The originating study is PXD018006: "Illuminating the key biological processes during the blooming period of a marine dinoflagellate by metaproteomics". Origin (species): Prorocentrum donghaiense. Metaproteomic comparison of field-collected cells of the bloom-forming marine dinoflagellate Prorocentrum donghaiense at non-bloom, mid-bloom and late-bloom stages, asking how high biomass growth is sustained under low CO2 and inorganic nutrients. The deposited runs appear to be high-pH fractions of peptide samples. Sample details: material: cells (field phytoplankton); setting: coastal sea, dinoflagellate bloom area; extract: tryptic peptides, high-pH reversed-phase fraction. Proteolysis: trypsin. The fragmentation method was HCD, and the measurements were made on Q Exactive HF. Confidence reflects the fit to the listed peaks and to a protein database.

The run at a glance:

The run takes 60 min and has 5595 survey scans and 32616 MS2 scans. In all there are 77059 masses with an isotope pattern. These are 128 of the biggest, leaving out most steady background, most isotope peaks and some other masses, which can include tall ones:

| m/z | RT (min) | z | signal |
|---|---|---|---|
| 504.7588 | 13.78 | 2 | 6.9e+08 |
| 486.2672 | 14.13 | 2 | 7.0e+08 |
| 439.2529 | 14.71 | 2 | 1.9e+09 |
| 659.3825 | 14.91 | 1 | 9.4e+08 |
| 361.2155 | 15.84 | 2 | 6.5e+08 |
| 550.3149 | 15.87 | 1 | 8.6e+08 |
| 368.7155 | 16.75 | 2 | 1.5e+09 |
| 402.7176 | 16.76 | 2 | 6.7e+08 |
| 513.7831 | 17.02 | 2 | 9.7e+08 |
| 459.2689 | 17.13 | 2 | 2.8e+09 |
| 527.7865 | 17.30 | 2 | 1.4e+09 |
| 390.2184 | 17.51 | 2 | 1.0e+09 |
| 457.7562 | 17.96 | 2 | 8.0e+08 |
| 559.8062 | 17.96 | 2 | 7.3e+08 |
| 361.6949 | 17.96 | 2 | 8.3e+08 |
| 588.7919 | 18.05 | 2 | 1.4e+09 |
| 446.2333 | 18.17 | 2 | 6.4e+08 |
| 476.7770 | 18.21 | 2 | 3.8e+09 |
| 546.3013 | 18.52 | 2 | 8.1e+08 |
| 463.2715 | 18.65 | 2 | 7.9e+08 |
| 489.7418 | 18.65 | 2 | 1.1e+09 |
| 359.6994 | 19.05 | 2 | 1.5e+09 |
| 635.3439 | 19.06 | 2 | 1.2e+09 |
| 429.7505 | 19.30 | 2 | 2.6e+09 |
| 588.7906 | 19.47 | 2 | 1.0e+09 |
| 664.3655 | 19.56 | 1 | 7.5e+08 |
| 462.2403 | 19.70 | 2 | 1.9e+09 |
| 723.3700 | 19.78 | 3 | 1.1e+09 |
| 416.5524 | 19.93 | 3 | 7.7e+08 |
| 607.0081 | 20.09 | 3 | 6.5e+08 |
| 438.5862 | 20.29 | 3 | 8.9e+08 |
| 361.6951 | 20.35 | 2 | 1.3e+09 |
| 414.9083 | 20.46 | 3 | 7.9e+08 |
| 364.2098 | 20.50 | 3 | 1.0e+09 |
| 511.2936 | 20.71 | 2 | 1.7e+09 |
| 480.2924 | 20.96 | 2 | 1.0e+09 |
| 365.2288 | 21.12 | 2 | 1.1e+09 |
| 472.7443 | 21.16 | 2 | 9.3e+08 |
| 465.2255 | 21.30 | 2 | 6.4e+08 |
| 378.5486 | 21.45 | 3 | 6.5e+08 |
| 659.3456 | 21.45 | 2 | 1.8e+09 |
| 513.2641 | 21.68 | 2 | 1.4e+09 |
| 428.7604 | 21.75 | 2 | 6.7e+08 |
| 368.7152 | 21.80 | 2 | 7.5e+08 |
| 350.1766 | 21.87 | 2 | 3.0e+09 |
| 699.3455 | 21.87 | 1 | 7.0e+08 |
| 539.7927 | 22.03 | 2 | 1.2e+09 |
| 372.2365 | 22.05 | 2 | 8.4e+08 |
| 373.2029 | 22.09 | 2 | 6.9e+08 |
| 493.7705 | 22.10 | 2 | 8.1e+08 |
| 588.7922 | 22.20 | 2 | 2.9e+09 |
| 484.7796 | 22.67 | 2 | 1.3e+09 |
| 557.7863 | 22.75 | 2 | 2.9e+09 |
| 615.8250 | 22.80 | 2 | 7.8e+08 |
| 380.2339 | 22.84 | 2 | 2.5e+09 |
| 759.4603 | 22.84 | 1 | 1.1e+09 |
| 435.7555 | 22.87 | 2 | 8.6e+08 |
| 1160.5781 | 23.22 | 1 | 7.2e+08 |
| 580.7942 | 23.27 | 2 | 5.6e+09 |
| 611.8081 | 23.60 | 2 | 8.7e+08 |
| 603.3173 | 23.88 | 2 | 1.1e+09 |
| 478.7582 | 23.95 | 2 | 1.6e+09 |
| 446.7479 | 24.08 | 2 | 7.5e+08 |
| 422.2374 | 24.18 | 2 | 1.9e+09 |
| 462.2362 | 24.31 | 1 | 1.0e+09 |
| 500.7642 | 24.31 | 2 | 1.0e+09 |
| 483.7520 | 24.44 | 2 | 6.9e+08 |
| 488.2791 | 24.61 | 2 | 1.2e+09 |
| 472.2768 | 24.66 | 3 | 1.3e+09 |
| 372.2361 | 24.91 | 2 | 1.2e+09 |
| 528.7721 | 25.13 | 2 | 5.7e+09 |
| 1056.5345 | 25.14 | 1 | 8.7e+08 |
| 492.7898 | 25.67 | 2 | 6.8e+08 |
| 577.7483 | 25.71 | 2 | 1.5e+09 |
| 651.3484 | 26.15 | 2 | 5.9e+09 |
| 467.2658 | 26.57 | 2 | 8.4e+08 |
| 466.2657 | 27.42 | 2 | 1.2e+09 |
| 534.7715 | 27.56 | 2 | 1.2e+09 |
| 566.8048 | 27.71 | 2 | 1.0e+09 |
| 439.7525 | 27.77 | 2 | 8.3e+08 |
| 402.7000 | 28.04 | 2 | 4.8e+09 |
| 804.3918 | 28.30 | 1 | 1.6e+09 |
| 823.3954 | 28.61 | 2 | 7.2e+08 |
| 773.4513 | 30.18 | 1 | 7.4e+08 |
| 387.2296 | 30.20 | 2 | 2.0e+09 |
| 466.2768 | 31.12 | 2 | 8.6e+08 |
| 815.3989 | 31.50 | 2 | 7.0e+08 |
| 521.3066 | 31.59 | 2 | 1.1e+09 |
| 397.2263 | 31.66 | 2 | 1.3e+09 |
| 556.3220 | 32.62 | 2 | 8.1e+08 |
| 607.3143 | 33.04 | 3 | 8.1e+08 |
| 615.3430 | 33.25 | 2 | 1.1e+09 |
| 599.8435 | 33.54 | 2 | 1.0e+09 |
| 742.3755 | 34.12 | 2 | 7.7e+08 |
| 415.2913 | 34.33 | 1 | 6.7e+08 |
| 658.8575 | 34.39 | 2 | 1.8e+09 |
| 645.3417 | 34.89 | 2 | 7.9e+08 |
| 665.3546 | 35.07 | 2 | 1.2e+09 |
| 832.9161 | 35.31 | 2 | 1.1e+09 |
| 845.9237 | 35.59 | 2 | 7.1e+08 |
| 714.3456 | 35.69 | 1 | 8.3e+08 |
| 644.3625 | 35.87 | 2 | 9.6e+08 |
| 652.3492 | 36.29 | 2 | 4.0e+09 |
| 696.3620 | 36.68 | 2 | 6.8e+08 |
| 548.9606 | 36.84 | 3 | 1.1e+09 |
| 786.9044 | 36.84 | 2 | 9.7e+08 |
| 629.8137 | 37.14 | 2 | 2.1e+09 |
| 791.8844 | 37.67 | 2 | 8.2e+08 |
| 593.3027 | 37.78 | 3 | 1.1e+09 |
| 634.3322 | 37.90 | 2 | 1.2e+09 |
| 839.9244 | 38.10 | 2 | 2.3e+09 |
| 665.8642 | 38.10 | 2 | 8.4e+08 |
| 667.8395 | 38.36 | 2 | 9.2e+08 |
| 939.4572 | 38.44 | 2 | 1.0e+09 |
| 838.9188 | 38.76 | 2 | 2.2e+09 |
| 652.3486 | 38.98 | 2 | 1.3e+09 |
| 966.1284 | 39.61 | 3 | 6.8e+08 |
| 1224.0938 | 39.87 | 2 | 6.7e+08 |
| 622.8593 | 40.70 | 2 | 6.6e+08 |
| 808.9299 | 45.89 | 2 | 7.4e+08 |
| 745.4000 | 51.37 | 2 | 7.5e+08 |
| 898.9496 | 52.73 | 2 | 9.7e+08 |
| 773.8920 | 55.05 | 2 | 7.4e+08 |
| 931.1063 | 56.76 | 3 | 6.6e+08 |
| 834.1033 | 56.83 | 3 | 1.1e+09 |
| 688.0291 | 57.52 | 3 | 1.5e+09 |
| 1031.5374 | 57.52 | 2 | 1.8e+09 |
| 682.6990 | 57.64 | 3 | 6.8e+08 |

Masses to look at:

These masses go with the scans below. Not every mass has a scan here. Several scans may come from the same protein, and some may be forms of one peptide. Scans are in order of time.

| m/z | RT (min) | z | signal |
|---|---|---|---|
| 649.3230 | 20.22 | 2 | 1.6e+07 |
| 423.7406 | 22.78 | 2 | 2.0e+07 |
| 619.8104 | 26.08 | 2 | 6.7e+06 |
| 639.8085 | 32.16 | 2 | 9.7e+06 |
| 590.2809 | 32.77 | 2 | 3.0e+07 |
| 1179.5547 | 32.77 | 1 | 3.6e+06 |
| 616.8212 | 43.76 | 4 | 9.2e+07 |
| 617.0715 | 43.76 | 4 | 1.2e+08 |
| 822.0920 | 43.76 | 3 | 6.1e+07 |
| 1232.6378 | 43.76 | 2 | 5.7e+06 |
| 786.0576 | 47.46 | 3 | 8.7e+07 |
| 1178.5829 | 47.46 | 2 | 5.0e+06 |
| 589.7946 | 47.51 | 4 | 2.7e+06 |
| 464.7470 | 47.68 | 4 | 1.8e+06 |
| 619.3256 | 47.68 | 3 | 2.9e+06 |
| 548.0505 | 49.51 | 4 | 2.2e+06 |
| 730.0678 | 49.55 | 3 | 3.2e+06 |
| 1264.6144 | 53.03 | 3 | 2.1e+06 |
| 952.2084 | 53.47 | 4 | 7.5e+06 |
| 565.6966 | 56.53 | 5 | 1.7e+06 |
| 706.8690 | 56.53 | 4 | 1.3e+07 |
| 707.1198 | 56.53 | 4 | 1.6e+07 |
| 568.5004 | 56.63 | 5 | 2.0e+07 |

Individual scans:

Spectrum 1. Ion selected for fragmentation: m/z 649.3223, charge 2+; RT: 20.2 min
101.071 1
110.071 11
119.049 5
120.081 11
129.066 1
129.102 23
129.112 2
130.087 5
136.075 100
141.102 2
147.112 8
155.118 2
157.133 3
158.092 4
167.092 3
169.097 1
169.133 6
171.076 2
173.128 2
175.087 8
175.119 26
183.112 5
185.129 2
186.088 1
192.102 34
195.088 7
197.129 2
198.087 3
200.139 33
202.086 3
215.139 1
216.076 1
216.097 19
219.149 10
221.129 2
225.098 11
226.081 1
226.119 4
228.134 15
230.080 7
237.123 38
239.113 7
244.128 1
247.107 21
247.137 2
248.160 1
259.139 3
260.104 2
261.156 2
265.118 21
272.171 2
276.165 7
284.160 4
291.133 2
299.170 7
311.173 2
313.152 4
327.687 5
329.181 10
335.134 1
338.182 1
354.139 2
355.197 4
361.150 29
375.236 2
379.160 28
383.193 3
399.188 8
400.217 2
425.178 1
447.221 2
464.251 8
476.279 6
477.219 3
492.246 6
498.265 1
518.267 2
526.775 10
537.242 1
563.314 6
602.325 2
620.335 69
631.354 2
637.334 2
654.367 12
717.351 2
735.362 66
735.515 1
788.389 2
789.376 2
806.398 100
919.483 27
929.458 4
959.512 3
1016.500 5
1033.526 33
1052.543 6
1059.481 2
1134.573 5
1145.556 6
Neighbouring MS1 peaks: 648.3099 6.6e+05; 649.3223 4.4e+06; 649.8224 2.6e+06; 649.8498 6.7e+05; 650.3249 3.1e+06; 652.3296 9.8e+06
Candidate sequences: {"YTNLADGSTVTR": "confident, 99%"}
From: peptidylprolyl isomerase (PCOR1329_LOCUS40359, A0ABN9TLY7, Prorocentrum cordatum)
Explained peaks: {"Y immonium": 136.075, "y8": 806.398, "y6": 620.335, "y7": 735.362, "a2": 237.123, "y10": 1033.526, "internal NL-CO": 200.139, "b3-H2O": 361.150, "b3": 379.160, "y9": 919.483, "y1": 175.119, "b2": 265.118, "b2-H2O": 247.107, "internal TN": 216.097, "internal NL": 228.134, "internal TNL": 329.181, "a4": 464.251, "y2": 276.165, "internal NLA": 299.170, "y4": 476.279, "y5": 563.314, "b4": 492.246, "y10-NH3": 1016.500, "y11": 1134.573, "y1-NH3": 158.092, "y2-NH3": 259.139, "internal LA-CO": 157.133, "internal TN-H2O": 198.087, "y3": 375.236, "internal TNL-H2O": 311.173, "internal TNLA": 400.217, "y8-NH3": 789.376, "y7-H2O": 717.351, "internal LA": 185.129, "R immonium": 129.112, "y8-H2O": 788.389, "y6-H2O": 602.325}

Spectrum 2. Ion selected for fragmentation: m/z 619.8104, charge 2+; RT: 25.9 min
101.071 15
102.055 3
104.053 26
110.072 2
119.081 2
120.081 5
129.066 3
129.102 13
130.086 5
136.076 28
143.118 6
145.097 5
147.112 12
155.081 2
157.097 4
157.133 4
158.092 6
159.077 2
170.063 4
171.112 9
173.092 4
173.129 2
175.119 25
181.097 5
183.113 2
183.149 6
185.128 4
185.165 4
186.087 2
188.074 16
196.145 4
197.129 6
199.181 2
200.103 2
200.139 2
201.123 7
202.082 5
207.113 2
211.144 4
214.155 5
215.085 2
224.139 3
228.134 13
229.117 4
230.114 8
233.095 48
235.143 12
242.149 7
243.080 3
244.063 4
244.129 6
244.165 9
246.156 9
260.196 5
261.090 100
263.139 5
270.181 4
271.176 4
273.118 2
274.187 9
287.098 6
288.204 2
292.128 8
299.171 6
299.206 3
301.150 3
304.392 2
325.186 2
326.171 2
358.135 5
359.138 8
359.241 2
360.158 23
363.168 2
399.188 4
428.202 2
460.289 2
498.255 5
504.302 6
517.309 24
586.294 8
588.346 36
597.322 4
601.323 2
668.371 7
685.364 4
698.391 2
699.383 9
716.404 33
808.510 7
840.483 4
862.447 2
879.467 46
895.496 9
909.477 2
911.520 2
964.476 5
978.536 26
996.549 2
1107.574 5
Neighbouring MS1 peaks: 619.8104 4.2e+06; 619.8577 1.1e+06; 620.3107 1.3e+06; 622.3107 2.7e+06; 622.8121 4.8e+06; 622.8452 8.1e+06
Candidate sequences: {"MEVYQAGTALR": "confident, 99%"}
From: Uncharacterized protein (PCOR1329_LOCUS1197, A0ABN9PA80, Prorocentrum cordatum)
Explained peaks: {"b2": 261.090, "a2": 233.095, "y8": 879.467, "y6": 588.346, "y7": 716.404, "Y immonium": 136.076, "y9": 978.536, "M immonium": 104.053, "y1": 175.119, "y5": 517.309, "b3": 360.158, "Q immonium": 101.071, "internal VY-CO": 235.143, "y7-NH3": 699.383, "internal AGT": 230.114, "internal YQ": 292.128, "internal EV-CO": 201.123, "y1-NH3": 158.092, "internal TA-CO": 145.097, "y10": 1107.574, "internal VY": 263.139, "y2-NH3": 271.176, "internal AL-CO": 157.133, "internal AL": 185.128, "internal EV": 229.117, "internal TA": 173.092, "internal AG": 129.066, "b2-H2O": 243.080, "E immonium": 102.055, "internal AGTA": 301.150, "y2": 288.204, "y3": 359.241, "y4": 460.289, "y7-H2O": 698.391, "internal YQA": 363.168, "internal GT": 159.077, "internal QA": 200.103, "internal TA-H2O": 155.081, "y8-NH3": 862.447}

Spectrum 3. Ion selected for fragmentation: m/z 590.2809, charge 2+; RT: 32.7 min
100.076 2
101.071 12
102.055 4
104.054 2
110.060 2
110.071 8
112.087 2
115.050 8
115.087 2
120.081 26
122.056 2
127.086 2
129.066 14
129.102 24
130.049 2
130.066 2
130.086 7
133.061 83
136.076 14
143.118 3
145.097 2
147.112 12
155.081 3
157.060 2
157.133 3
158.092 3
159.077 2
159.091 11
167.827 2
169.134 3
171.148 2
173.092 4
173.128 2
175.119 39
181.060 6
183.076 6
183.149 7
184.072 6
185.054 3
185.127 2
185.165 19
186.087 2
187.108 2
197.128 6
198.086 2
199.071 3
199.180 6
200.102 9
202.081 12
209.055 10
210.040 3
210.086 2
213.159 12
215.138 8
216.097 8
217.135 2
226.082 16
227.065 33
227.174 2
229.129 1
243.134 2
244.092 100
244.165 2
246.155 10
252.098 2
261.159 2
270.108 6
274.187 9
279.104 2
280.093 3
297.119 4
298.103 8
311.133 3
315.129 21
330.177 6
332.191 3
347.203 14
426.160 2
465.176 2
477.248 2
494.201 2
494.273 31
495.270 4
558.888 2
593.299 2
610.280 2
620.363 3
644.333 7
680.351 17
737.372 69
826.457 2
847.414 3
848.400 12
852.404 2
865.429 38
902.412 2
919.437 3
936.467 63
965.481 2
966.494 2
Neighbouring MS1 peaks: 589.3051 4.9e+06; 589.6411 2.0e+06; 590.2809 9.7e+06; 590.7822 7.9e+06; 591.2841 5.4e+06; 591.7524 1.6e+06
Candidate sequences: {"DQAQGWFTAR": "confident, 99%"}
From: EF-hand domain-containing protein (PCOR1329_LOCUS14376, A0ABN9QUT7, Prorocentrum cordatum)
Explained peaks: {"b2": 244.092, "y6": 737.372, "y8": 936.467, "y1": 175.119, "y7": 865.429, "b2-NH3": 227.065, "y4": 494.273, "F immonium": 120.081, "b3": 315.129, "y5": 680.351, "b2-H2O": 226.082, "y3": 347.203, "Q immonium": 101.071, "y7-NH3": 848.400, "W immonium": 159.091, "y2": 246.155, "internal QA": 200.102, "b3-NH3": 298.103, "a2": 216.097, "y3-NH3": 330.177, "internal TA": 173.092, "b3-H2O": 297.119, "y7-H2O": 847.414, "y8-NH3": 919.437, "y1-NH3": 158.092, "internal TA-H2O": 155.081, "internal TA-CO": 145.097, "R-NH3 immonium": 112.087, "y4-NH3": 477.248, "internal QG": 186.087, "b4-NH3": 426.160, "y2-NH3": 229.129}

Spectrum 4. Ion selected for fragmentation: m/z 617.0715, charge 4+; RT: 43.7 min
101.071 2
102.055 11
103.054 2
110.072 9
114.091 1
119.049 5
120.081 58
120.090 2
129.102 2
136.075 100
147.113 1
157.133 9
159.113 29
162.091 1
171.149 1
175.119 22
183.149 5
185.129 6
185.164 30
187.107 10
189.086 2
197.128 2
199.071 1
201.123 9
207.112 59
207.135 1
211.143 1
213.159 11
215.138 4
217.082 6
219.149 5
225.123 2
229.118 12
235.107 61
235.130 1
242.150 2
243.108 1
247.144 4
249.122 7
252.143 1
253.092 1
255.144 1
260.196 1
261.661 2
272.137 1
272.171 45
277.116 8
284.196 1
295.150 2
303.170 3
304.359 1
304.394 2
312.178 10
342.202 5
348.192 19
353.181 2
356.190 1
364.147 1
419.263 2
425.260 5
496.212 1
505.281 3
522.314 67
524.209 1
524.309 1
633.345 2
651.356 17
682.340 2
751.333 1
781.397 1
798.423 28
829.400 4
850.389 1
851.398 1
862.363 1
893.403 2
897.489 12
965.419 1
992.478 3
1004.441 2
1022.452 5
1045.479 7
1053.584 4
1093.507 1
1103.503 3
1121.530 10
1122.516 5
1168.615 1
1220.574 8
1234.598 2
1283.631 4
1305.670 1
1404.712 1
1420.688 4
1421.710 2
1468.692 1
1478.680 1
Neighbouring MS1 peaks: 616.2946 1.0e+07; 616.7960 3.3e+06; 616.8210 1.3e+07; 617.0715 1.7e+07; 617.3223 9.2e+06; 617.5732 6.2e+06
Candidate sequences: {"YALVELQNLHDDGVVFEPIHR with an M+1 precursor": "confident, 98%"}
From: a variant or close relative of DUF1015 domain-containing protein (PCOR1329_LOCUS25043, A0ABN9S343, Prorocentrum cordatum)
Explained peaks: {"Y immonium": 136.075, "y4": 522.314, "b2": 235.107, "a2": 207.112, "F immonium": 120.081, "internal LV-CO": 185.164, "y6": 798.423, "y1": 175.119, "b3": 348.192, "y5": 651.356, "internal VE": 229.118, "y7": 897.489, "internal LV": 213.159, "E immonium": 102.055, "y2": 312.178, "internal AL-CO": 157.133, "H immonium": 110.072, "internal VE-CO": 201.123, "internal FE": 277.116, "internal FE-CO": 249.122, "internal AL": 185.129, "internal VF-CO": 219.149, "y3": 425.260, "internal LVE": 342.202, "internal PI-CO": 183.149, "internal VF": 247.144, "y11": 1283.631, "y12": 1420.688, "y9": 1053.584, "y4-NH3": 505.281, "Q immonium": 101.071, "y5-H2O": 633.345, "y4++": 261.661, "y2-NH3": 295.150, "internal LQ": 242.150, "internal QN": 243.108, "y10": 1168.615, "b13": 1468.692, "internal HD": 253.092, "internal PI": 211.143, "y6-NH3": 781.397, "internal ALV": 284.196, "internal LQN": 356.190}

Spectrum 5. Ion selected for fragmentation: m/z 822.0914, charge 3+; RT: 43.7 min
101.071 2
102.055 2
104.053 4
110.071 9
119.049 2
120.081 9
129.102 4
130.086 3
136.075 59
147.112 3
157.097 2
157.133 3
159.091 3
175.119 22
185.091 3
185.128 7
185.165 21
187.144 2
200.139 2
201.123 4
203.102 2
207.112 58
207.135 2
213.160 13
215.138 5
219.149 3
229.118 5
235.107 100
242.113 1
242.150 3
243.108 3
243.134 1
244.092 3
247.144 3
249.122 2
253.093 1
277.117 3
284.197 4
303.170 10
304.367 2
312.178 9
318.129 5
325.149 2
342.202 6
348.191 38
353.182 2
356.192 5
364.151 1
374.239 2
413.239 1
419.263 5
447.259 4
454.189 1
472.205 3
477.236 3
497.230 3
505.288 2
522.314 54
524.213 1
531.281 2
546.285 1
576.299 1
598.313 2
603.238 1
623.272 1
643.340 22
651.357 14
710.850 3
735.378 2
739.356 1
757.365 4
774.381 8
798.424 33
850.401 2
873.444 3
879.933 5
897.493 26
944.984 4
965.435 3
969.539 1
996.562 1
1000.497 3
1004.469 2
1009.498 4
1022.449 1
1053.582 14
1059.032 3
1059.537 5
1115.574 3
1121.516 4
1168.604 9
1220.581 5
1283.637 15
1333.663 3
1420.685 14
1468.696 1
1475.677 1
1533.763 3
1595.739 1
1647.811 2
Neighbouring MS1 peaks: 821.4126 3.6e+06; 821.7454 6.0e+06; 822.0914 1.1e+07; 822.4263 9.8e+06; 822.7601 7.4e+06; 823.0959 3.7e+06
Candidate sequences: {"YALVELQNLHDDGVVFEPIHR": "confident, 99%"}
From: a variant or close relative of DUF1015 domain-containing protein (PCOR1329_LOCUS25043, A0ABN9S343, Prorocentrum cordatum)
Explained peaks: {"b2": 235.107, "Y immonium": 136.075, "a2": 207.112, "y4": 522.314, "b3": 348.191, "y6": 798.424, "y7": 897.493, "y1": 175.119, "internal LV-CO": 185.165, "y11": 1283.637, "y12": 1420.685, "y5": 651.357, "y9": 1053.582, "internal LV": 213.160, "H immonium": 110.071, "F immonium": 120.081, "y2": 312.178, "y10": 1168.604, "internal AL": 185.128, "internal LVE": 342.202, "a4": 419.263, "internal EL-CO": 215.138, "internal VE": 229.118, "y18++ iso1": 1059.537, "y15-NH3++": 879.933, "internal LQN": 356.192, "y16++": 944.984, "y17++": 1009.498, "b4": 447.259, "internal GV-CO": 129.102, "internal ALV": 284.197, "internal VE-CO": 201.123, "internal QN": 243.108, "y17-H2O++": 1000.497, "internal AL-CO": 157.133, "y18++": 1059.032, "internal VF-CO": 219.149, "internal FE": 277.117, "internal VF": 247.144, "y12++": 710.850, "internal LQ": 242.150, "y19++": 1115.574, "y13": 1533.763, "y4-NH3": 505.288, "internal FE-CO": 249.122, "Q immonium": 101.071, "y14": 1647.811, "internal GV": 157.097, "E immonium": 102.055, "b13": 1468.696, "y8": 996.562, "internal HD": 253.093, "internal ALVE": 413.239, "internal EL": 243.134, "b5": 576.299}

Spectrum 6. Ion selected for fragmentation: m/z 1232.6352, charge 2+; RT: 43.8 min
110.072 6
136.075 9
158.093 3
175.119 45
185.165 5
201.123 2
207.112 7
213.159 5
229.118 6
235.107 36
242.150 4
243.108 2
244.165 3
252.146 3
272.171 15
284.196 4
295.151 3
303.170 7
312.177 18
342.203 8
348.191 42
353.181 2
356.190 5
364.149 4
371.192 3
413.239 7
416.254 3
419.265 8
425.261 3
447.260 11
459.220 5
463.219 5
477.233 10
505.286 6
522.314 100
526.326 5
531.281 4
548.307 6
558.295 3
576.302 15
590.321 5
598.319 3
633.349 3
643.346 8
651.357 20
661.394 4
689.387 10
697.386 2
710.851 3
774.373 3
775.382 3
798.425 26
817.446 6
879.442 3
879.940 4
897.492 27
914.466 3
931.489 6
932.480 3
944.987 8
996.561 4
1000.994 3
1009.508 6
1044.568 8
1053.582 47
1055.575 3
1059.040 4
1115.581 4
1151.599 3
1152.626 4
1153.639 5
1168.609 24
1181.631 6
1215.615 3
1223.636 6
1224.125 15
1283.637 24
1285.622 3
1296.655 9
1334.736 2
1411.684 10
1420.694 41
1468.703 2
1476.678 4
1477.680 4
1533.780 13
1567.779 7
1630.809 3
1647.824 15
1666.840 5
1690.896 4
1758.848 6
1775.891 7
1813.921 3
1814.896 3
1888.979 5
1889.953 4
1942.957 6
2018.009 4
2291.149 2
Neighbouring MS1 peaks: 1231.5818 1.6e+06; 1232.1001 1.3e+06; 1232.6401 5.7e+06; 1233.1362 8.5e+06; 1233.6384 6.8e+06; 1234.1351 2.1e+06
Same neutral mass as scan 5, at another charge and at about the same time. The peaks in common include that scan's y12, y12++, y13, y14, y16++, y17++, y18++ and y19++.
Candidate sequences: {"YALVELQNLHDDGVVFEPIHR": "confident, 99%"}
From: a variant or close relative of DUF1015 domain-containing protein (PCOR1329_LOCUS25043, A0ABN9S343, Prorocentrum cordatum)
Explained peaks: {"y4": 522.314, "y9": 1053.582, "y1": 175.119, "b3": 348.191, "y12": 1420.694, "b2": 235.107, "y7": 897.492, "y6": 798.425, "y11": 1283.637, "y10": 1168.609, "y5": 651.357, "y2": 312.177, "parent-NH3++": 1224.125, "b5": 576.302, "y14": 1647.824, "y13": 1533.780, "b4": 447.260, "b12": 1411.684, "b6": 689.387, "Y immonium": 136.075, "b11": 1296.655, "internal LVE": 342.203, "a4": 419.265, "b9": 1044.568, "y16++": 944.987, "internal ALVE": 413.239, "a2": 207.112, "y15": 1775.891, "b14": 1567.779, "b10": 1181.631, "b17": 1942.957, "b7": 817.446, "a5": 548.307, "internal VE": 229.118, "H immonium": 110.072, "y17++": 1009.508, "y15-NH3": 1758.848, "parent-H2O++": 1223.636, "y4-NH3": 505.286, "b8": 931.489, "internal LV-CO": 185.165, "internal LQN": 356.190, "b15": 1666.840, "internal LV": 213.159, "a10": 1153.639, "y16": 1888.979, "y17": 2018.009, "y15-H2O++ iso1": 879.940, "internal LQ": 242.150, "y19++": 1115.581, "y18++": 1059.040, "a6": 661.394, "internal ALV": 284.196, "y8": 996.561, "b5-H2O": 558.295, "y2-NH3": 295.151, "b8-NH3": 914.466, "internal ELQ": 371.192, "b14-H2O++": 775.382, "b16": 1813.921, "y14-NH3": 1630.809, "y17-NH3++": 1000.994, "y15-H2O++": 879.442, "y3": 425.261, "y5-H2O": 633.349, "y1-NH3": 158.093, "y12++": 710.851, "b13": 1468.703, "internal VE-CO": 201.123, "internal QN": 243.108, "internal ELQ-H2O": 353.181}

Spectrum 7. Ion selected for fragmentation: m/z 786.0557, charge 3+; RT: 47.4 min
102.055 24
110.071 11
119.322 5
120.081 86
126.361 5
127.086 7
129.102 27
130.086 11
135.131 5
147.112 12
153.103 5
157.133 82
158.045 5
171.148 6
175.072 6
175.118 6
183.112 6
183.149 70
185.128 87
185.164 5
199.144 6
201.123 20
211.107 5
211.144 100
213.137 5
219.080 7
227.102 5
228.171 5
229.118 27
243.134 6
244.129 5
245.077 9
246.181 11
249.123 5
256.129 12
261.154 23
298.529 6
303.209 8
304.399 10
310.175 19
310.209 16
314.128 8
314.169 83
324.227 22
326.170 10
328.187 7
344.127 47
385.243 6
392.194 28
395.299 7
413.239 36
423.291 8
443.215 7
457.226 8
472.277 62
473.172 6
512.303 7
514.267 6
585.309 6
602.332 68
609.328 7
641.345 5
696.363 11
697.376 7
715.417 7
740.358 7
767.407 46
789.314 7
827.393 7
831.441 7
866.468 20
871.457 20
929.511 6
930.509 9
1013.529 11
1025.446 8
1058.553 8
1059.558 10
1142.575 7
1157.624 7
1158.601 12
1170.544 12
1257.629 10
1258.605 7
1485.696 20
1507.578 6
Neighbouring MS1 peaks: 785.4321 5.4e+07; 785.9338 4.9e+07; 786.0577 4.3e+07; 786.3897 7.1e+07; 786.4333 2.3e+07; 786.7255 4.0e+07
Candidate sequences: {"LPIVSMTEPMDEFVASHPEVK": "confident, 99%"}
From: a variant or close relative of DUF1015 domain-containing protein (PCOR1329_LOCUS25043, A0ABN9S343, Prorocentrum cordatum)
Explained peaks: {"b2": 211.144, "F immonium": 120.081, "a2": 183.149, "y4": 472.277, "internal PMD": 344.127, "y7": 767.407, "y1-H2O": 129.102, "E immonium": 102.055, "b3": 324.227, "b8": 871.457, "y8": 866.468, "y13": 1485.696, "internal PIV": 310.209, "y1": 147.112, "y2": 246.181, "H immonium": 110.071, "y1-NH3": 130.086, "y6": 696.363, "y9": 1013.529, "y11": 1257.629, "internal PEV": 326.170, "b4": 423.291, "y5": 609.328, "y10": 1142.575, "a4": 395.299, "y2-H2O": 228.171}
Another precursor seems to contribute: AIEVVEVDIPIMNK [z=2] - b2 185.128, y2 261.154, b3 314.169, y3 392.194, b4 413.239, b5 512.303, y5 602.332, b6 641.345, y6 715.417, y8 929.511, y9 1058.553, y10 1157.624

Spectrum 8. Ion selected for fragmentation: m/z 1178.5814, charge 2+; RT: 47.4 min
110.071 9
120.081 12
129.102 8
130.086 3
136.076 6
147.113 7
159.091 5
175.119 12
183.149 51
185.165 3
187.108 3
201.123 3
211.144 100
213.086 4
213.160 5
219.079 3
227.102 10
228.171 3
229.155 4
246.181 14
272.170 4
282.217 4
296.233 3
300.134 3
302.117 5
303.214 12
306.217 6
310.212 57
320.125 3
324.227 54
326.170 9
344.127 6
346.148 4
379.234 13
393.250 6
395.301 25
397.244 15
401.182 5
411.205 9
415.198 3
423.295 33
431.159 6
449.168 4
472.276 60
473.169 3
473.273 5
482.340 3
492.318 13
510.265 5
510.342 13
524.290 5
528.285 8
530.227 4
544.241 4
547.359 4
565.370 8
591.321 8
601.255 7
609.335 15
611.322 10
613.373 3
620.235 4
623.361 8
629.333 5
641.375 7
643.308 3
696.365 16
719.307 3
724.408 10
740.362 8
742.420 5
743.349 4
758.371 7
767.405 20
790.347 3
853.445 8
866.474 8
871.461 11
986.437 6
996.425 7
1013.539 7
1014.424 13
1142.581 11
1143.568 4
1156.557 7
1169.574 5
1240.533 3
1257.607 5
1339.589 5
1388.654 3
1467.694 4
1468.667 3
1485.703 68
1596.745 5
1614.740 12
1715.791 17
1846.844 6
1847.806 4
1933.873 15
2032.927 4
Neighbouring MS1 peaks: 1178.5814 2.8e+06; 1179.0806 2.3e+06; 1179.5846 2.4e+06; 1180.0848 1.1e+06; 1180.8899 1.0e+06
Same neutral mass as scan 7, at another charge and at about the same time. Shared peaks include scan 7's y5, y6, y7, y8, y9, y10, y11 and y13.
Candidate sequences: {"LPIVSMTEPMDEFVASHPEVK": "confident, 99%"}
From: a variant or close relative of DUF1015 domain-containing protein (PCOR1329_LOCUS25043, A0ABN9S343, Prorocentrum cordatum)
Explained peaks: {"b2": 211.144, "y13": 1485.703, "y4": 472.276, "internal PIV": 310.212, "b3": 324.227, "a2": 183.149, "b4": 423.295, "a4": 395.301, "y7": 767.405, "y15": 1715.791, "y6": 696.365, "y17": 1933.873, "internal PIVS": 397.244, "y5": 609.335, "y2": 246.181, "b5-H2O": 492.318, "y14": 1614.740, "F immonium": 120.081, "y10": 1142.581, "b8": 871.461, "b7-H2O": 724.408, "internal EP": 227.102, "H immonium": 110.071, "internal PEV": 326.170, "y5-H2O": 591.321, "b8-H2O": 853.445, "b6-H2O": 623.361, "internal PIVSM": 528.285, "y8": 866.474, "y1-H2O": 129.102, "b6": 641.375, "y9": 1013.539, "y1": 147.113, "b3-H2O": 306.217, "y16": 1846.844, "internal PMD": 344.127, "internal PIVSMT": 629.333, "y14-H2O": 1596.745, "b7": 742.420, "internal IV": 213.160, "internal SMT-H2O": 302.117, "parent-H2O++": 1169.574, "y11": 1257.607, "y13-H2O": 1467.694, "y18": 2032.927, "y13++": 743.349, "internal PMDEF": 620.235, "y2-NH3": 229.155, "internal SMTE": 449.168, "internal IV-CO": 185.165, "internal SMT": 320.125, "y2-H2O": 228.171, "internal SM": 219.079, "internal PMDEFV": 719.307, "a6": 613.373, "y12": 1388.654, "internal VS": 187.108, "y1-NH3": 130.086, "internal EPMD": 473.169, "y13-NH3": 1468.667, "a3": 296.233}

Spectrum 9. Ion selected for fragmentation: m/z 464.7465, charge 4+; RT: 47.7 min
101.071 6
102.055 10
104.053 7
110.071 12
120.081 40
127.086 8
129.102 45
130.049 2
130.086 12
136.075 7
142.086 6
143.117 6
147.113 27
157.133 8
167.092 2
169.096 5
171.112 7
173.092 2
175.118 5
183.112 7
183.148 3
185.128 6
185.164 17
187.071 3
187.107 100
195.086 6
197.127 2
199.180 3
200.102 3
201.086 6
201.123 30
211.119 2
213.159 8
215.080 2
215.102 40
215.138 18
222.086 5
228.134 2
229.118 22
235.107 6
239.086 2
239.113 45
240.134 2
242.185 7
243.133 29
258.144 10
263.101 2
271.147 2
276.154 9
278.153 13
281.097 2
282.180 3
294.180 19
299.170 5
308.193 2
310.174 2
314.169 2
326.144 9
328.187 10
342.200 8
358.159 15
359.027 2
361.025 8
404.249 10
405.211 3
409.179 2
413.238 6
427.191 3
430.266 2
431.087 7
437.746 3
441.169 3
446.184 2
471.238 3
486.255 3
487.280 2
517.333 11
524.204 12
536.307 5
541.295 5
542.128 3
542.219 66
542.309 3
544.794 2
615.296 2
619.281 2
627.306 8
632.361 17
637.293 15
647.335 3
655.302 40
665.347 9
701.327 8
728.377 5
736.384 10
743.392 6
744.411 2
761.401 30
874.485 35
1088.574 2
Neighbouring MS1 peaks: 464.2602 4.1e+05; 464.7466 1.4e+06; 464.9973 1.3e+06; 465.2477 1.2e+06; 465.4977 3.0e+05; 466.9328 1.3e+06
Candidate sequences: {"THSSDILDLLEDLKEK": "confident, 99%"}
From: EF-hand domain-containing protein (PCOR1329_LOCUS14376, A0ABN9QUT7, Prorocentrum cordatum)
Explained peaks: {"b2": 239.113, "y1-H2O": 129.102, "y7": 874.485, "y6": 761.401, "y1": 147.113, "y5": 632.361, "internal LED": 358.159, "y1-NH3": 130.086, "H immonium": 110.071, "y4": 517.333, "E immonium": 102.055, "y2-H2O": 258.144, "y3": 404.249, "b3": 326.144, "y2": 276.154, "internal DIL": 342.200, "y6-H2O": 743.392, "internal EDLK": 486.255, "y7++": 437.746, "a2": 211.119}

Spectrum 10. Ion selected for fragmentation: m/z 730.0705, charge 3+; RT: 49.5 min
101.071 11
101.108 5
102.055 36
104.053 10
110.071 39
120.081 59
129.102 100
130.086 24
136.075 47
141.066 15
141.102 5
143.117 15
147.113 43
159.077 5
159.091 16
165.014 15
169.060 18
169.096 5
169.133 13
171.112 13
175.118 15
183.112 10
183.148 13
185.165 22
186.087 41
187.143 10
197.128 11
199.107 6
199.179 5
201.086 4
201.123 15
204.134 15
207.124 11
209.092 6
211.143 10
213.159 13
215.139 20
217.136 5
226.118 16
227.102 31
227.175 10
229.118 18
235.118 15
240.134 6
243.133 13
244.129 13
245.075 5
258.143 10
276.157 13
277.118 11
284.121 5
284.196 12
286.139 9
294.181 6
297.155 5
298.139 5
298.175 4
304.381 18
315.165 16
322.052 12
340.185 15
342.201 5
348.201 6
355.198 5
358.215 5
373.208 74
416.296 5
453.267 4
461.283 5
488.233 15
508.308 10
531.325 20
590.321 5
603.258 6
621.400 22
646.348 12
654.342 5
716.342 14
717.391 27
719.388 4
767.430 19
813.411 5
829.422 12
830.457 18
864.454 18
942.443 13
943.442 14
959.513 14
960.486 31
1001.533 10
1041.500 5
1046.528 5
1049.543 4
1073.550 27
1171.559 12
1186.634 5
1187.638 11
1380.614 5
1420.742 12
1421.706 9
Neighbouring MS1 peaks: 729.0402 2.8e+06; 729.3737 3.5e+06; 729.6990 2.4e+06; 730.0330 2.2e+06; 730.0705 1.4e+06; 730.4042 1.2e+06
Candidate sequences: {"KDAPLELPHIIMIIDDPEK with an M+1 precursor": "fairly confident, 90%"}
From: a variant or close relative of DUF1015 domain-containing protein (PCOR1329_LOCUS25043, A0ABN9S343, Prorocentrum cordatum)
Explained peaks: {"y1-H2O": 129.102, "y3": 373.208, "y1": 147.113, "H immonium": 110.071, "E immonium": 102.055, "b2-NH3": 227.102, "y9": 1073.550, "y1-NH3": 130.086, "b7": 767.430, "b3": 315.165, "b2-H2O": 226.118, "y4": 488.233, "internal PLE": 340.185, "y6": 716.342, "y8-NH3": 943.442, "y8-H2O": 942.443, "b2": 244.129, "y2": 276.157, "y12": 1420.742, "y7": 829.422, "y10 iso1": 1187.638, "b9": 1001.533, "M immonium": 104.053, "y2-H2O": 258.143, "y5": 603.258, "internal LPH": 348.201, "b3-NH3": 298.139, "b3-H2O": 297.155, "y3-H2O": 355.198, "b6": 654.342, "internal DAP": 284.121, "internal IID": 342.201, "a1": 101.108, "internal IIM": 358.215, "y10": 1186.634, "internal LPHI": 461.283, "internal PLEL": 453.267}

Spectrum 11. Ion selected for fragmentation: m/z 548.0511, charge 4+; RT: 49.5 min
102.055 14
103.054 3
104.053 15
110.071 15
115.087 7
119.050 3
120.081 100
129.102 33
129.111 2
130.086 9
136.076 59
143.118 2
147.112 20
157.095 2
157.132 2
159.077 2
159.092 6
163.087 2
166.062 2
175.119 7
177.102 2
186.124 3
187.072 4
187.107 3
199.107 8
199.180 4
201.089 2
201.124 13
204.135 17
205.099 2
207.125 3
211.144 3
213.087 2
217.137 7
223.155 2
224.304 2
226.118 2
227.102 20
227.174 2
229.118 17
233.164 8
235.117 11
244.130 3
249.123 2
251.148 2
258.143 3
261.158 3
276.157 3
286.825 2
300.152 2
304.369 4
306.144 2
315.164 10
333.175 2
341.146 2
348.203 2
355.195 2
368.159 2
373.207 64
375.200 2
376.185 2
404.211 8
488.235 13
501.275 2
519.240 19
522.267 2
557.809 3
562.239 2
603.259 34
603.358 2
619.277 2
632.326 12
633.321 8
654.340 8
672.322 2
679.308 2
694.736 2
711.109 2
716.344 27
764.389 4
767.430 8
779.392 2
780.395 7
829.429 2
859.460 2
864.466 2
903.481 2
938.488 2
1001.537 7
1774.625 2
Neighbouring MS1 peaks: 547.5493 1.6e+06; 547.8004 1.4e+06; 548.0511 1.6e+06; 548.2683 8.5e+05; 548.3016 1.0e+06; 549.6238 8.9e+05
Candidate sequences: {"KDAPLELPHIIMIIDDPEK with an M+2 precursor": "confident, 99%"}
From: a variant or close relative of DUF1015 domain-containing protein (PCOR1329_LOCUS25043, A0ABN9S343, Prorocentrum cordatum)
Explained peaks: {"y3": 373.207, "y5": 603.259, "y1-H2O": 129.102, "y6": 716.344, "y1": 147.112, "b2-NH3": 227.102, "M immonium": 104.053, "H immonium": 110.071, "E immonium": 102.055, "y4": 488.235, "b3": 315.164, "y1-NH3": 130.086, "b6": 654.340, "b7": 767.430, "b9": 1001.537, "y2": 276.157, "b2": 244.130, "b10++": 557.809, "y2-H2O": 258.143, "y3++": 187.107, "b9++": 501.275, "b8": 864.466, "y7": 829.429, "y3-H2O": 355.195, "internal LPH": 348.203, "b2-H2O": 226.118}

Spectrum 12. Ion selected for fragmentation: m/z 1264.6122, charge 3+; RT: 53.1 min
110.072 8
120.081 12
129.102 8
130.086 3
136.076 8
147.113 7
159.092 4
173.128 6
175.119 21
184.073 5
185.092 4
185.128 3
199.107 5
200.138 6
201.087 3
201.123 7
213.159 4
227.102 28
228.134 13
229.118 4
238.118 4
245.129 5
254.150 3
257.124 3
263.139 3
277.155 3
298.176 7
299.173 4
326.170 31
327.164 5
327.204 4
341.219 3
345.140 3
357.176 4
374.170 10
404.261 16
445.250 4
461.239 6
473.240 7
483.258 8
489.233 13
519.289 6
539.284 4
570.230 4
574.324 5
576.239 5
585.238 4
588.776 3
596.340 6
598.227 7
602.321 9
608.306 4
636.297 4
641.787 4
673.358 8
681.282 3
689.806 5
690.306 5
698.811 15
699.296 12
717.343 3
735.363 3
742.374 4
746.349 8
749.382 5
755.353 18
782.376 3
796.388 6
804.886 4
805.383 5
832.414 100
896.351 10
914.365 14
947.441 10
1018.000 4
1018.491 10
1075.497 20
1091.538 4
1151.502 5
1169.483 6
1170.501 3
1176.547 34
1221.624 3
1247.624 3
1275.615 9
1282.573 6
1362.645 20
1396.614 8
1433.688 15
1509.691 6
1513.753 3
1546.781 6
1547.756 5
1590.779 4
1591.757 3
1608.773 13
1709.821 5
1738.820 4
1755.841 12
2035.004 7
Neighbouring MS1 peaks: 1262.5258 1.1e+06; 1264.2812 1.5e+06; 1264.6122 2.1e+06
Candidate sequences: {"EM[+15.9949]AEHAAGTPSALNIVFPEVYLASVTGADPSEDTKR with an M+2 precursor": "fairly confident, 90%"}
Explained peaks: {"y7": 832.414, "y11": 1176.547, "internal PEV": 326.170, "internal PE": 227.102, "y1": 175.119, "y13": 1362.645, "y10": 1075.497, "b15++": 755.353, "y3": 404.261, "b14++": 698.811, "y14": 1433.688, "b9": 914.365, "internal LN": 228.134, "internal PEVY": 489.233, "b16": 1608.773, "F immonium": 120.081, "b17": 1755.841, "b9-H2O": 896.351, "y9": 1018.491, "y8": 947.441, "internal FPE": 374.170, "internal PEVYL": 602.321, "y12": 1275.615, "Y immonium": 136.076, "b14": 1396.614, "internal PSALN": 483.258, "internal PEVYLA": 673.358, "b15-H2O++": 746.349, "H immonium": 110.072, "internal VT": 201.123, "internal VFPE": 473.240, "y19": 2035.004, "b15": 1509.691, "y15": 1546.781, "internal LN-CO": 200.138, "b12": 1169.483, "internal PSALNI": 596.340, "y4": 519.289, "internal VT-CO": 173.128, "b13": 1282.573, "b14-NH3++": 690.306, "b14-H2O++": 689.806, "internal AGTP": 327.164, "y16": 1709.821, "internal TP": 199.107, "b12-H2O++": 576.239, "b16++ iso1": 805.383, "internal FP": 245.129, "y20++": 1091.538, "b13++": 641.787, "internal PS": 185.092, "internal ALN": 299.173, "y19++": 1018.000, "internal IV": 213.159, "internal EV": 229.118, "internal NIV": 327.204, "b16++": 804.886, "b17-NH3": 1738.820, "internal TPSA": 357.176, "internal VY": 263.139, "internal LNI": 341.219, "internal AE": 201.087, "internal AL": 185.128, "b16-NH3": 1591.757, "y6": 735.363, "y11++": 588.776, "internal YL": 277.155, "y14++": 717.343, "internal TGAD": 345.140}

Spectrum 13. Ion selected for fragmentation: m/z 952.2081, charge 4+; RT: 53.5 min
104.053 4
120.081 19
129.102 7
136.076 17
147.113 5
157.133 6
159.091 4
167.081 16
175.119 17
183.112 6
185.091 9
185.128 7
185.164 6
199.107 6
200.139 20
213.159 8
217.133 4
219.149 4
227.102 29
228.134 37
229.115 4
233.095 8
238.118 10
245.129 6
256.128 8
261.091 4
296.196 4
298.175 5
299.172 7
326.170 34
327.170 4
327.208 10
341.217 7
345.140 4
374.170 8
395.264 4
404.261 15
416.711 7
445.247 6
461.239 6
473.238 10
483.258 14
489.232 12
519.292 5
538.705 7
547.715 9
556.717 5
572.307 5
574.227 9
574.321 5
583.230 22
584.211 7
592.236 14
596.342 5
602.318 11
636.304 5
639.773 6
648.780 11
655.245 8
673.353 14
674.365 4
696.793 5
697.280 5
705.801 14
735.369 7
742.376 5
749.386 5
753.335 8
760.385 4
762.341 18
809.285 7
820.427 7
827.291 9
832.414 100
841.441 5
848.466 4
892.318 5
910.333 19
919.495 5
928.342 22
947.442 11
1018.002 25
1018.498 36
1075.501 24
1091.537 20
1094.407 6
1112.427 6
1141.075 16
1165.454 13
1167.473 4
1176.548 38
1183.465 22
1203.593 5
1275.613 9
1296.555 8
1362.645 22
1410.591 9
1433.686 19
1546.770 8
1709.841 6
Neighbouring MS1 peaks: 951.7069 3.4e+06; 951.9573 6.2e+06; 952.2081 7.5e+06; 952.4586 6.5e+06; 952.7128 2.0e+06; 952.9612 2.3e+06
Candidate sequences: {"EMAEHAAGVPSAM[+15.9949]NIVFPEVYLASVTGADPSEDTKR": "fairly confident, 95%"}
From: a variant or close relative of DUF1015 domain-containing protein (PCOR1329_LOCUS25043, A0ABN9S343, Prorocentrum cordatum)
Explained peaks: {"y7": 832.414, "y11": 1176.548, "internal AGV": 228.134, "y19++ iso1": 1018.498, "internal PEV": 326.170, "y19++": 1018.002, "y10": 1075.501, "y13": 1362.645, "y20++": 1091.537, "F immonium": 120.081, "y14": 1433.686, "y1": 175.119, "Y immonium": 136.076, "y21++": 1141.075, "y3": 404.261, "internal PEVYLA": 673.353, "internal PEVY": 489.232, "y8": 947.442, "internal PEVYL": 602.318, "internal PSA-H2O": 238.118, "internal VFPE": 473.238, "y12": 1275.613, "internal FPE": 374.170, "y15": 1546.770, "internal PSA": 256.128, "a2": 233.095, "internal AAGV": 299.172, "y7++": 416.711, "y6": 735.369, "y16": 1709.841, "y4": 519.292, "M immonium": 104.053, "b2": 261.091, "internal TGAD": 345.140}

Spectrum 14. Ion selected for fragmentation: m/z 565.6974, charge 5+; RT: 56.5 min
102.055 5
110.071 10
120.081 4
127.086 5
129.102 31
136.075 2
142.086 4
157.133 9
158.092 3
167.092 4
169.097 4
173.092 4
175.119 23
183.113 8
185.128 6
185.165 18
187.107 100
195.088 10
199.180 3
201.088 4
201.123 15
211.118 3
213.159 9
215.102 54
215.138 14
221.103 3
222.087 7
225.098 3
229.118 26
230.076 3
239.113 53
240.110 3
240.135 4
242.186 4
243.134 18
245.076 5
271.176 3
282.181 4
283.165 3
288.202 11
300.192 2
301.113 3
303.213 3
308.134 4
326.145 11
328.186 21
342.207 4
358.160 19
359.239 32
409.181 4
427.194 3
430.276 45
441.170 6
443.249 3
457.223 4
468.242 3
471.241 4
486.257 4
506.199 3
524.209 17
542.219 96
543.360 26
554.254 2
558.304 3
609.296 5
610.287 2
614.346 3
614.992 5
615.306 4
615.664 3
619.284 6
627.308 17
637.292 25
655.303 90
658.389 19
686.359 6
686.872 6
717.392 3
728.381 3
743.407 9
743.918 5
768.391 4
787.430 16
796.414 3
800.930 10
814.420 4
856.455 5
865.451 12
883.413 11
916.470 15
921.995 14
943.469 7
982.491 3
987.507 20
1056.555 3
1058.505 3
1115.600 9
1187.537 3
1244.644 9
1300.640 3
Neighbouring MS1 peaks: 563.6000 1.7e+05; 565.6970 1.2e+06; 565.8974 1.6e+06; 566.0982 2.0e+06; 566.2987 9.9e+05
Against scan 9, the neutral mass is about 968.49 Da heavier. The peaks in common include scan 9's b2 and b3. Shifted by that mass, divided by the ion's charge: that scan's y1 to 1115.600 (y10 here), y2 to 1244.644 (y11 here), y7++ to 921.995 (y16++ here).
Candidate sequences: {"THSSDILDLLEDLKEKAEEDLAALR": "confident, 99%"}
From: EF-hand domain-containing protein (PCOR1329_LOCUS14376, A0ABN9QUT7, Prorocentrum cordatum)
Explained peaks: {"b2": 239.113, "y4": 430.276, "y3": 359.239, "y5": 543.360, "y1": 175.119, "y9": 987.507, "internal LED": 358.160, "y6": 658.389, "y7": 787.430, "y8": 916.470, "y16++": 921.995, "y15++": 865.451, "y2": 288.202, "b3": 326.145, "y14++": 800.930, "H immonium": 110.071, "y11": 1244.644, "y10": 1115.600, "y12++": 686.872, "E immonium": 102.055, "y16+++": 614.992, "internal EDLK": 486.257, "b3-H2O": 308.134, "internal DLLE": 471.241, "y2-NH3": 271.176, "a2": 211.118, "y1-NH3": 158.092, "y10++": 558.304, "b2-H2O": 221.103}

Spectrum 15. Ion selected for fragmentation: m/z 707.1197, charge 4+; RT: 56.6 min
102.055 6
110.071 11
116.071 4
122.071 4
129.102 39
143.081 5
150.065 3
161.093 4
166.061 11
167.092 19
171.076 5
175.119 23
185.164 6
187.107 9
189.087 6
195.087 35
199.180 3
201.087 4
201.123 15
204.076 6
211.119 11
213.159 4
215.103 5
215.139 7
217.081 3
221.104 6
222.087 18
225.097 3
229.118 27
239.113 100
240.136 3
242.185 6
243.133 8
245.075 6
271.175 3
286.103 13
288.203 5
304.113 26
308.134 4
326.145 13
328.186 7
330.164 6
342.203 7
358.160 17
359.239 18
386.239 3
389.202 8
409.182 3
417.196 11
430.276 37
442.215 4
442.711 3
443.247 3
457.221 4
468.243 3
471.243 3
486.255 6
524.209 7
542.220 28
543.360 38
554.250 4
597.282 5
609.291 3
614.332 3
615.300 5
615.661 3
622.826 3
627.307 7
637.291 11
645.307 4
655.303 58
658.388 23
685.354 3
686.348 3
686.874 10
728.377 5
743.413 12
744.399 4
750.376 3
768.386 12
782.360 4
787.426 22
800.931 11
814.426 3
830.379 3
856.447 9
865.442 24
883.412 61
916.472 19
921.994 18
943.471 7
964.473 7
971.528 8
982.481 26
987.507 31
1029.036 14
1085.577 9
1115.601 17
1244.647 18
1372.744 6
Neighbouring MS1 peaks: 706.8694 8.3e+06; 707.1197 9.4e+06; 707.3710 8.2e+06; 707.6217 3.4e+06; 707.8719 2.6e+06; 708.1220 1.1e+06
Candidate sequences: {"THSSDILDLLEDLKEKAEEDLAALR with an M+1 precursor": "confident, 99%"}
From: EF-hand domain-containing protein (PCOR1329_LOCUS14376, A0ABN9QUT7, Prorocentrum cordatum)
Explained peaks: {"b2": 239.113, "y5": 543.360, "y4": 430.276, "y9": 987.507, "internal DI": 229.118, "b9": 982.481, "y15++": 865.442, "y1": 175.119, "y6": 658.388, "y7": 787.426, "y8": 916.472, "y11": 1244.647, "y3": 359.239, "y16++": 921.994, "internal LED": 358.160, "y10": 1115.601, "internal DI-CO": 201.123, "b3": 326.145, "y13++": 743.413, "y14++": 800.931, "H immonium": 110.071, "a2": 211.119, "y12++": 686.874, "y15-H2O++": 856.447, "internal LE": 243.133, "b9-H2O": 964.473, "internal DIL": 342.203, "internal LE-CO": 215.139, "internal ED": 245.075, "internal EDLK": 486.255, "E immonium": 102.055, "internal LK": 242.185, "b2-H2O": 221.104, "y12": 1372.744, "y2": 288.203, "internal AA": 143.081, "internal AE": 201.087, "b3-H2O": 308.134, "internal DLLE": 471.243, "y2-NH3": 271.175, "y11++": 622.826, "internal HS": 225.097, "internal ED-CO": 217.081, "internal KEK": 386.239}

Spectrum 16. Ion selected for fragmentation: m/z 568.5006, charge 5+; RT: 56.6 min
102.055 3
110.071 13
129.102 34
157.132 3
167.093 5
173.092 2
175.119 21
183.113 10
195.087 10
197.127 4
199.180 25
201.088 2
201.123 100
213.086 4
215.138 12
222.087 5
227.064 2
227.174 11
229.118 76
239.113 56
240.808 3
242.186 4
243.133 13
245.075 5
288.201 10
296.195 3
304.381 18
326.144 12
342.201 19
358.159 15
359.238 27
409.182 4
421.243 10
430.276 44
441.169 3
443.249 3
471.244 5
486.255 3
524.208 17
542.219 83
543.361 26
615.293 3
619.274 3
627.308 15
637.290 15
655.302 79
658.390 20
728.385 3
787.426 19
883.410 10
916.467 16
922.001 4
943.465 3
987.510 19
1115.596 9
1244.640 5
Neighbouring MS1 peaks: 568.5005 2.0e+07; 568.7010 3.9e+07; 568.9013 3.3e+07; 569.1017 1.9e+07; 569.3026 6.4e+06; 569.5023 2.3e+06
Candidate sequences: no reliable match

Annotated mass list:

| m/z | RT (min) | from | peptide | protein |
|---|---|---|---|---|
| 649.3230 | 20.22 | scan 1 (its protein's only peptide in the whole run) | YTNLADGSTVTR | peptidylprolyl isomerase (A0ABN9TLY7) (rests on one peptide) |
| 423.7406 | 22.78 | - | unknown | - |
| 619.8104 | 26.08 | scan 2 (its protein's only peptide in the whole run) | MEVYQAGTALR | Uncharacterized protein (A0ABN9PA80) (rests on one peptide) |
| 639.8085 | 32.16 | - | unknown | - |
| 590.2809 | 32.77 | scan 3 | DQAQGWFTAR | EF-hand domain-containing protein (A0ABN9QUT7) |
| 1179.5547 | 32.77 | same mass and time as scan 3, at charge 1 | DQAQGWFTAR | EF-hand domain-containing protein (A0ABN9QUT7) |
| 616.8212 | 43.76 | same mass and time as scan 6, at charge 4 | YALVELQNLHDDGVVFEPIHR | a variant or close relative of DUF1015 domain-containing protein (A0ABN9S343) |
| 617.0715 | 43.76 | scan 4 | YALVELQNLHDDGVVFEPIHR with an M+1 precursor | a variant or close relative of DUF1015 domain-containing protein (A0ABN9S343) |
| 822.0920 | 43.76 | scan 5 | YALVELQNLHDDGVVFEPIHR | a variant or close relative of DUF1015 domain-containing protein (A0ABN9S343) |
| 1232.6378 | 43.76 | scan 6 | YALVELQNLHDDGVVFEPIHR | a variant or close relative of DUF1015 domain-containing protein (A0ABN9S343) |
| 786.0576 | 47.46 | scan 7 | LPIVSMTEPMDEFVASHPEVK | a variant or close relative of DUF1015 domain-containing protein (A0ABN9S343) |
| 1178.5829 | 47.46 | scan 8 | LPIVSMTEPMDEFVASHPEVK | a variant or close relative of DUF1015 domain-containing protein (A0ABN9S343) |
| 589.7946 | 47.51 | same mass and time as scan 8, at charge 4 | LPIVSMTEPMDEFVASHPEVK | a variant or close relative of DUF1015 domain-containing protein (A0ABN9S343) |
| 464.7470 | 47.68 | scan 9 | THSSDILDLLEDLKEK | EF-hand domain-containing protein (A0ABN9QUT7) |
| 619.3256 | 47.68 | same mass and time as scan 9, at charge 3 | THSSDILDLLEDLKEK | EF-hand domain-containing protein (A0ABN9QUT7) |
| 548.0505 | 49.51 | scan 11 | KDAPLELPHIIMIIDDPEK with an M+2 precursor | a variant or close relative of DUF1015 domain-containing protein (A0ABN9S343) |
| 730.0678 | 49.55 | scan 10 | KDAPLELPHIIMIIDDPEK with an M+1 precursor | a variant or close relative of DUF1015 domain-containing protein (A0ABN9S343) |
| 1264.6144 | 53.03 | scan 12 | EM[+15.9949]AEHAAGTPSALNIVFPEVYLASVTGADPSEDTKR with an M+2 precursor | - |
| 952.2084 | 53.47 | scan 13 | EMAEHAAGVPSAM[+15.9949]NIVFPEVYLASVTGADPSEDTKR | a variant or close relative of DUF1015 domain-containing protein (A0ABN9S343) |
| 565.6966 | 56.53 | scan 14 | THSSDILDLLEDLKEKAEEDLAALR | EF-hand domain-containing protein (A0ABN9QUT7) |
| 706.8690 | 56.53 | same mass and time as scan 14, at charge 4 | THSSDILDLLEDLKEKAEEDLAALR | EF-hand domain-containing protein (A0ABN9QUT7) |
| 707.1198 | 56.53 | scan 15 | THSSDILDLLEDLKEKAEEDLAALR with an M+1 precursor | EF-hand domain-containing protein (A0ABN9QUT7) |
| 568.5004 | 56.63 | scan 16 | unknown | - |

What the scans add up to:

- Scans 3, 9, 14 and 15: 3 peptides of EF-hand domain-containing protein (PCOR1329_LOCUS14376, A0ABN9QUT7, Prorocentrum cordatum). These scans cover residues 257-281 and 1211-1220 of its 1458 residues.
- Scans 4, 5, 6, 7, 8, 10, 11 and 13: 4 peptides of DUF1015 domain-containing protein (PCOR1329_LOCUS25043, A0ABN9S343, Prorocentrum cordatum) or of its close relatives.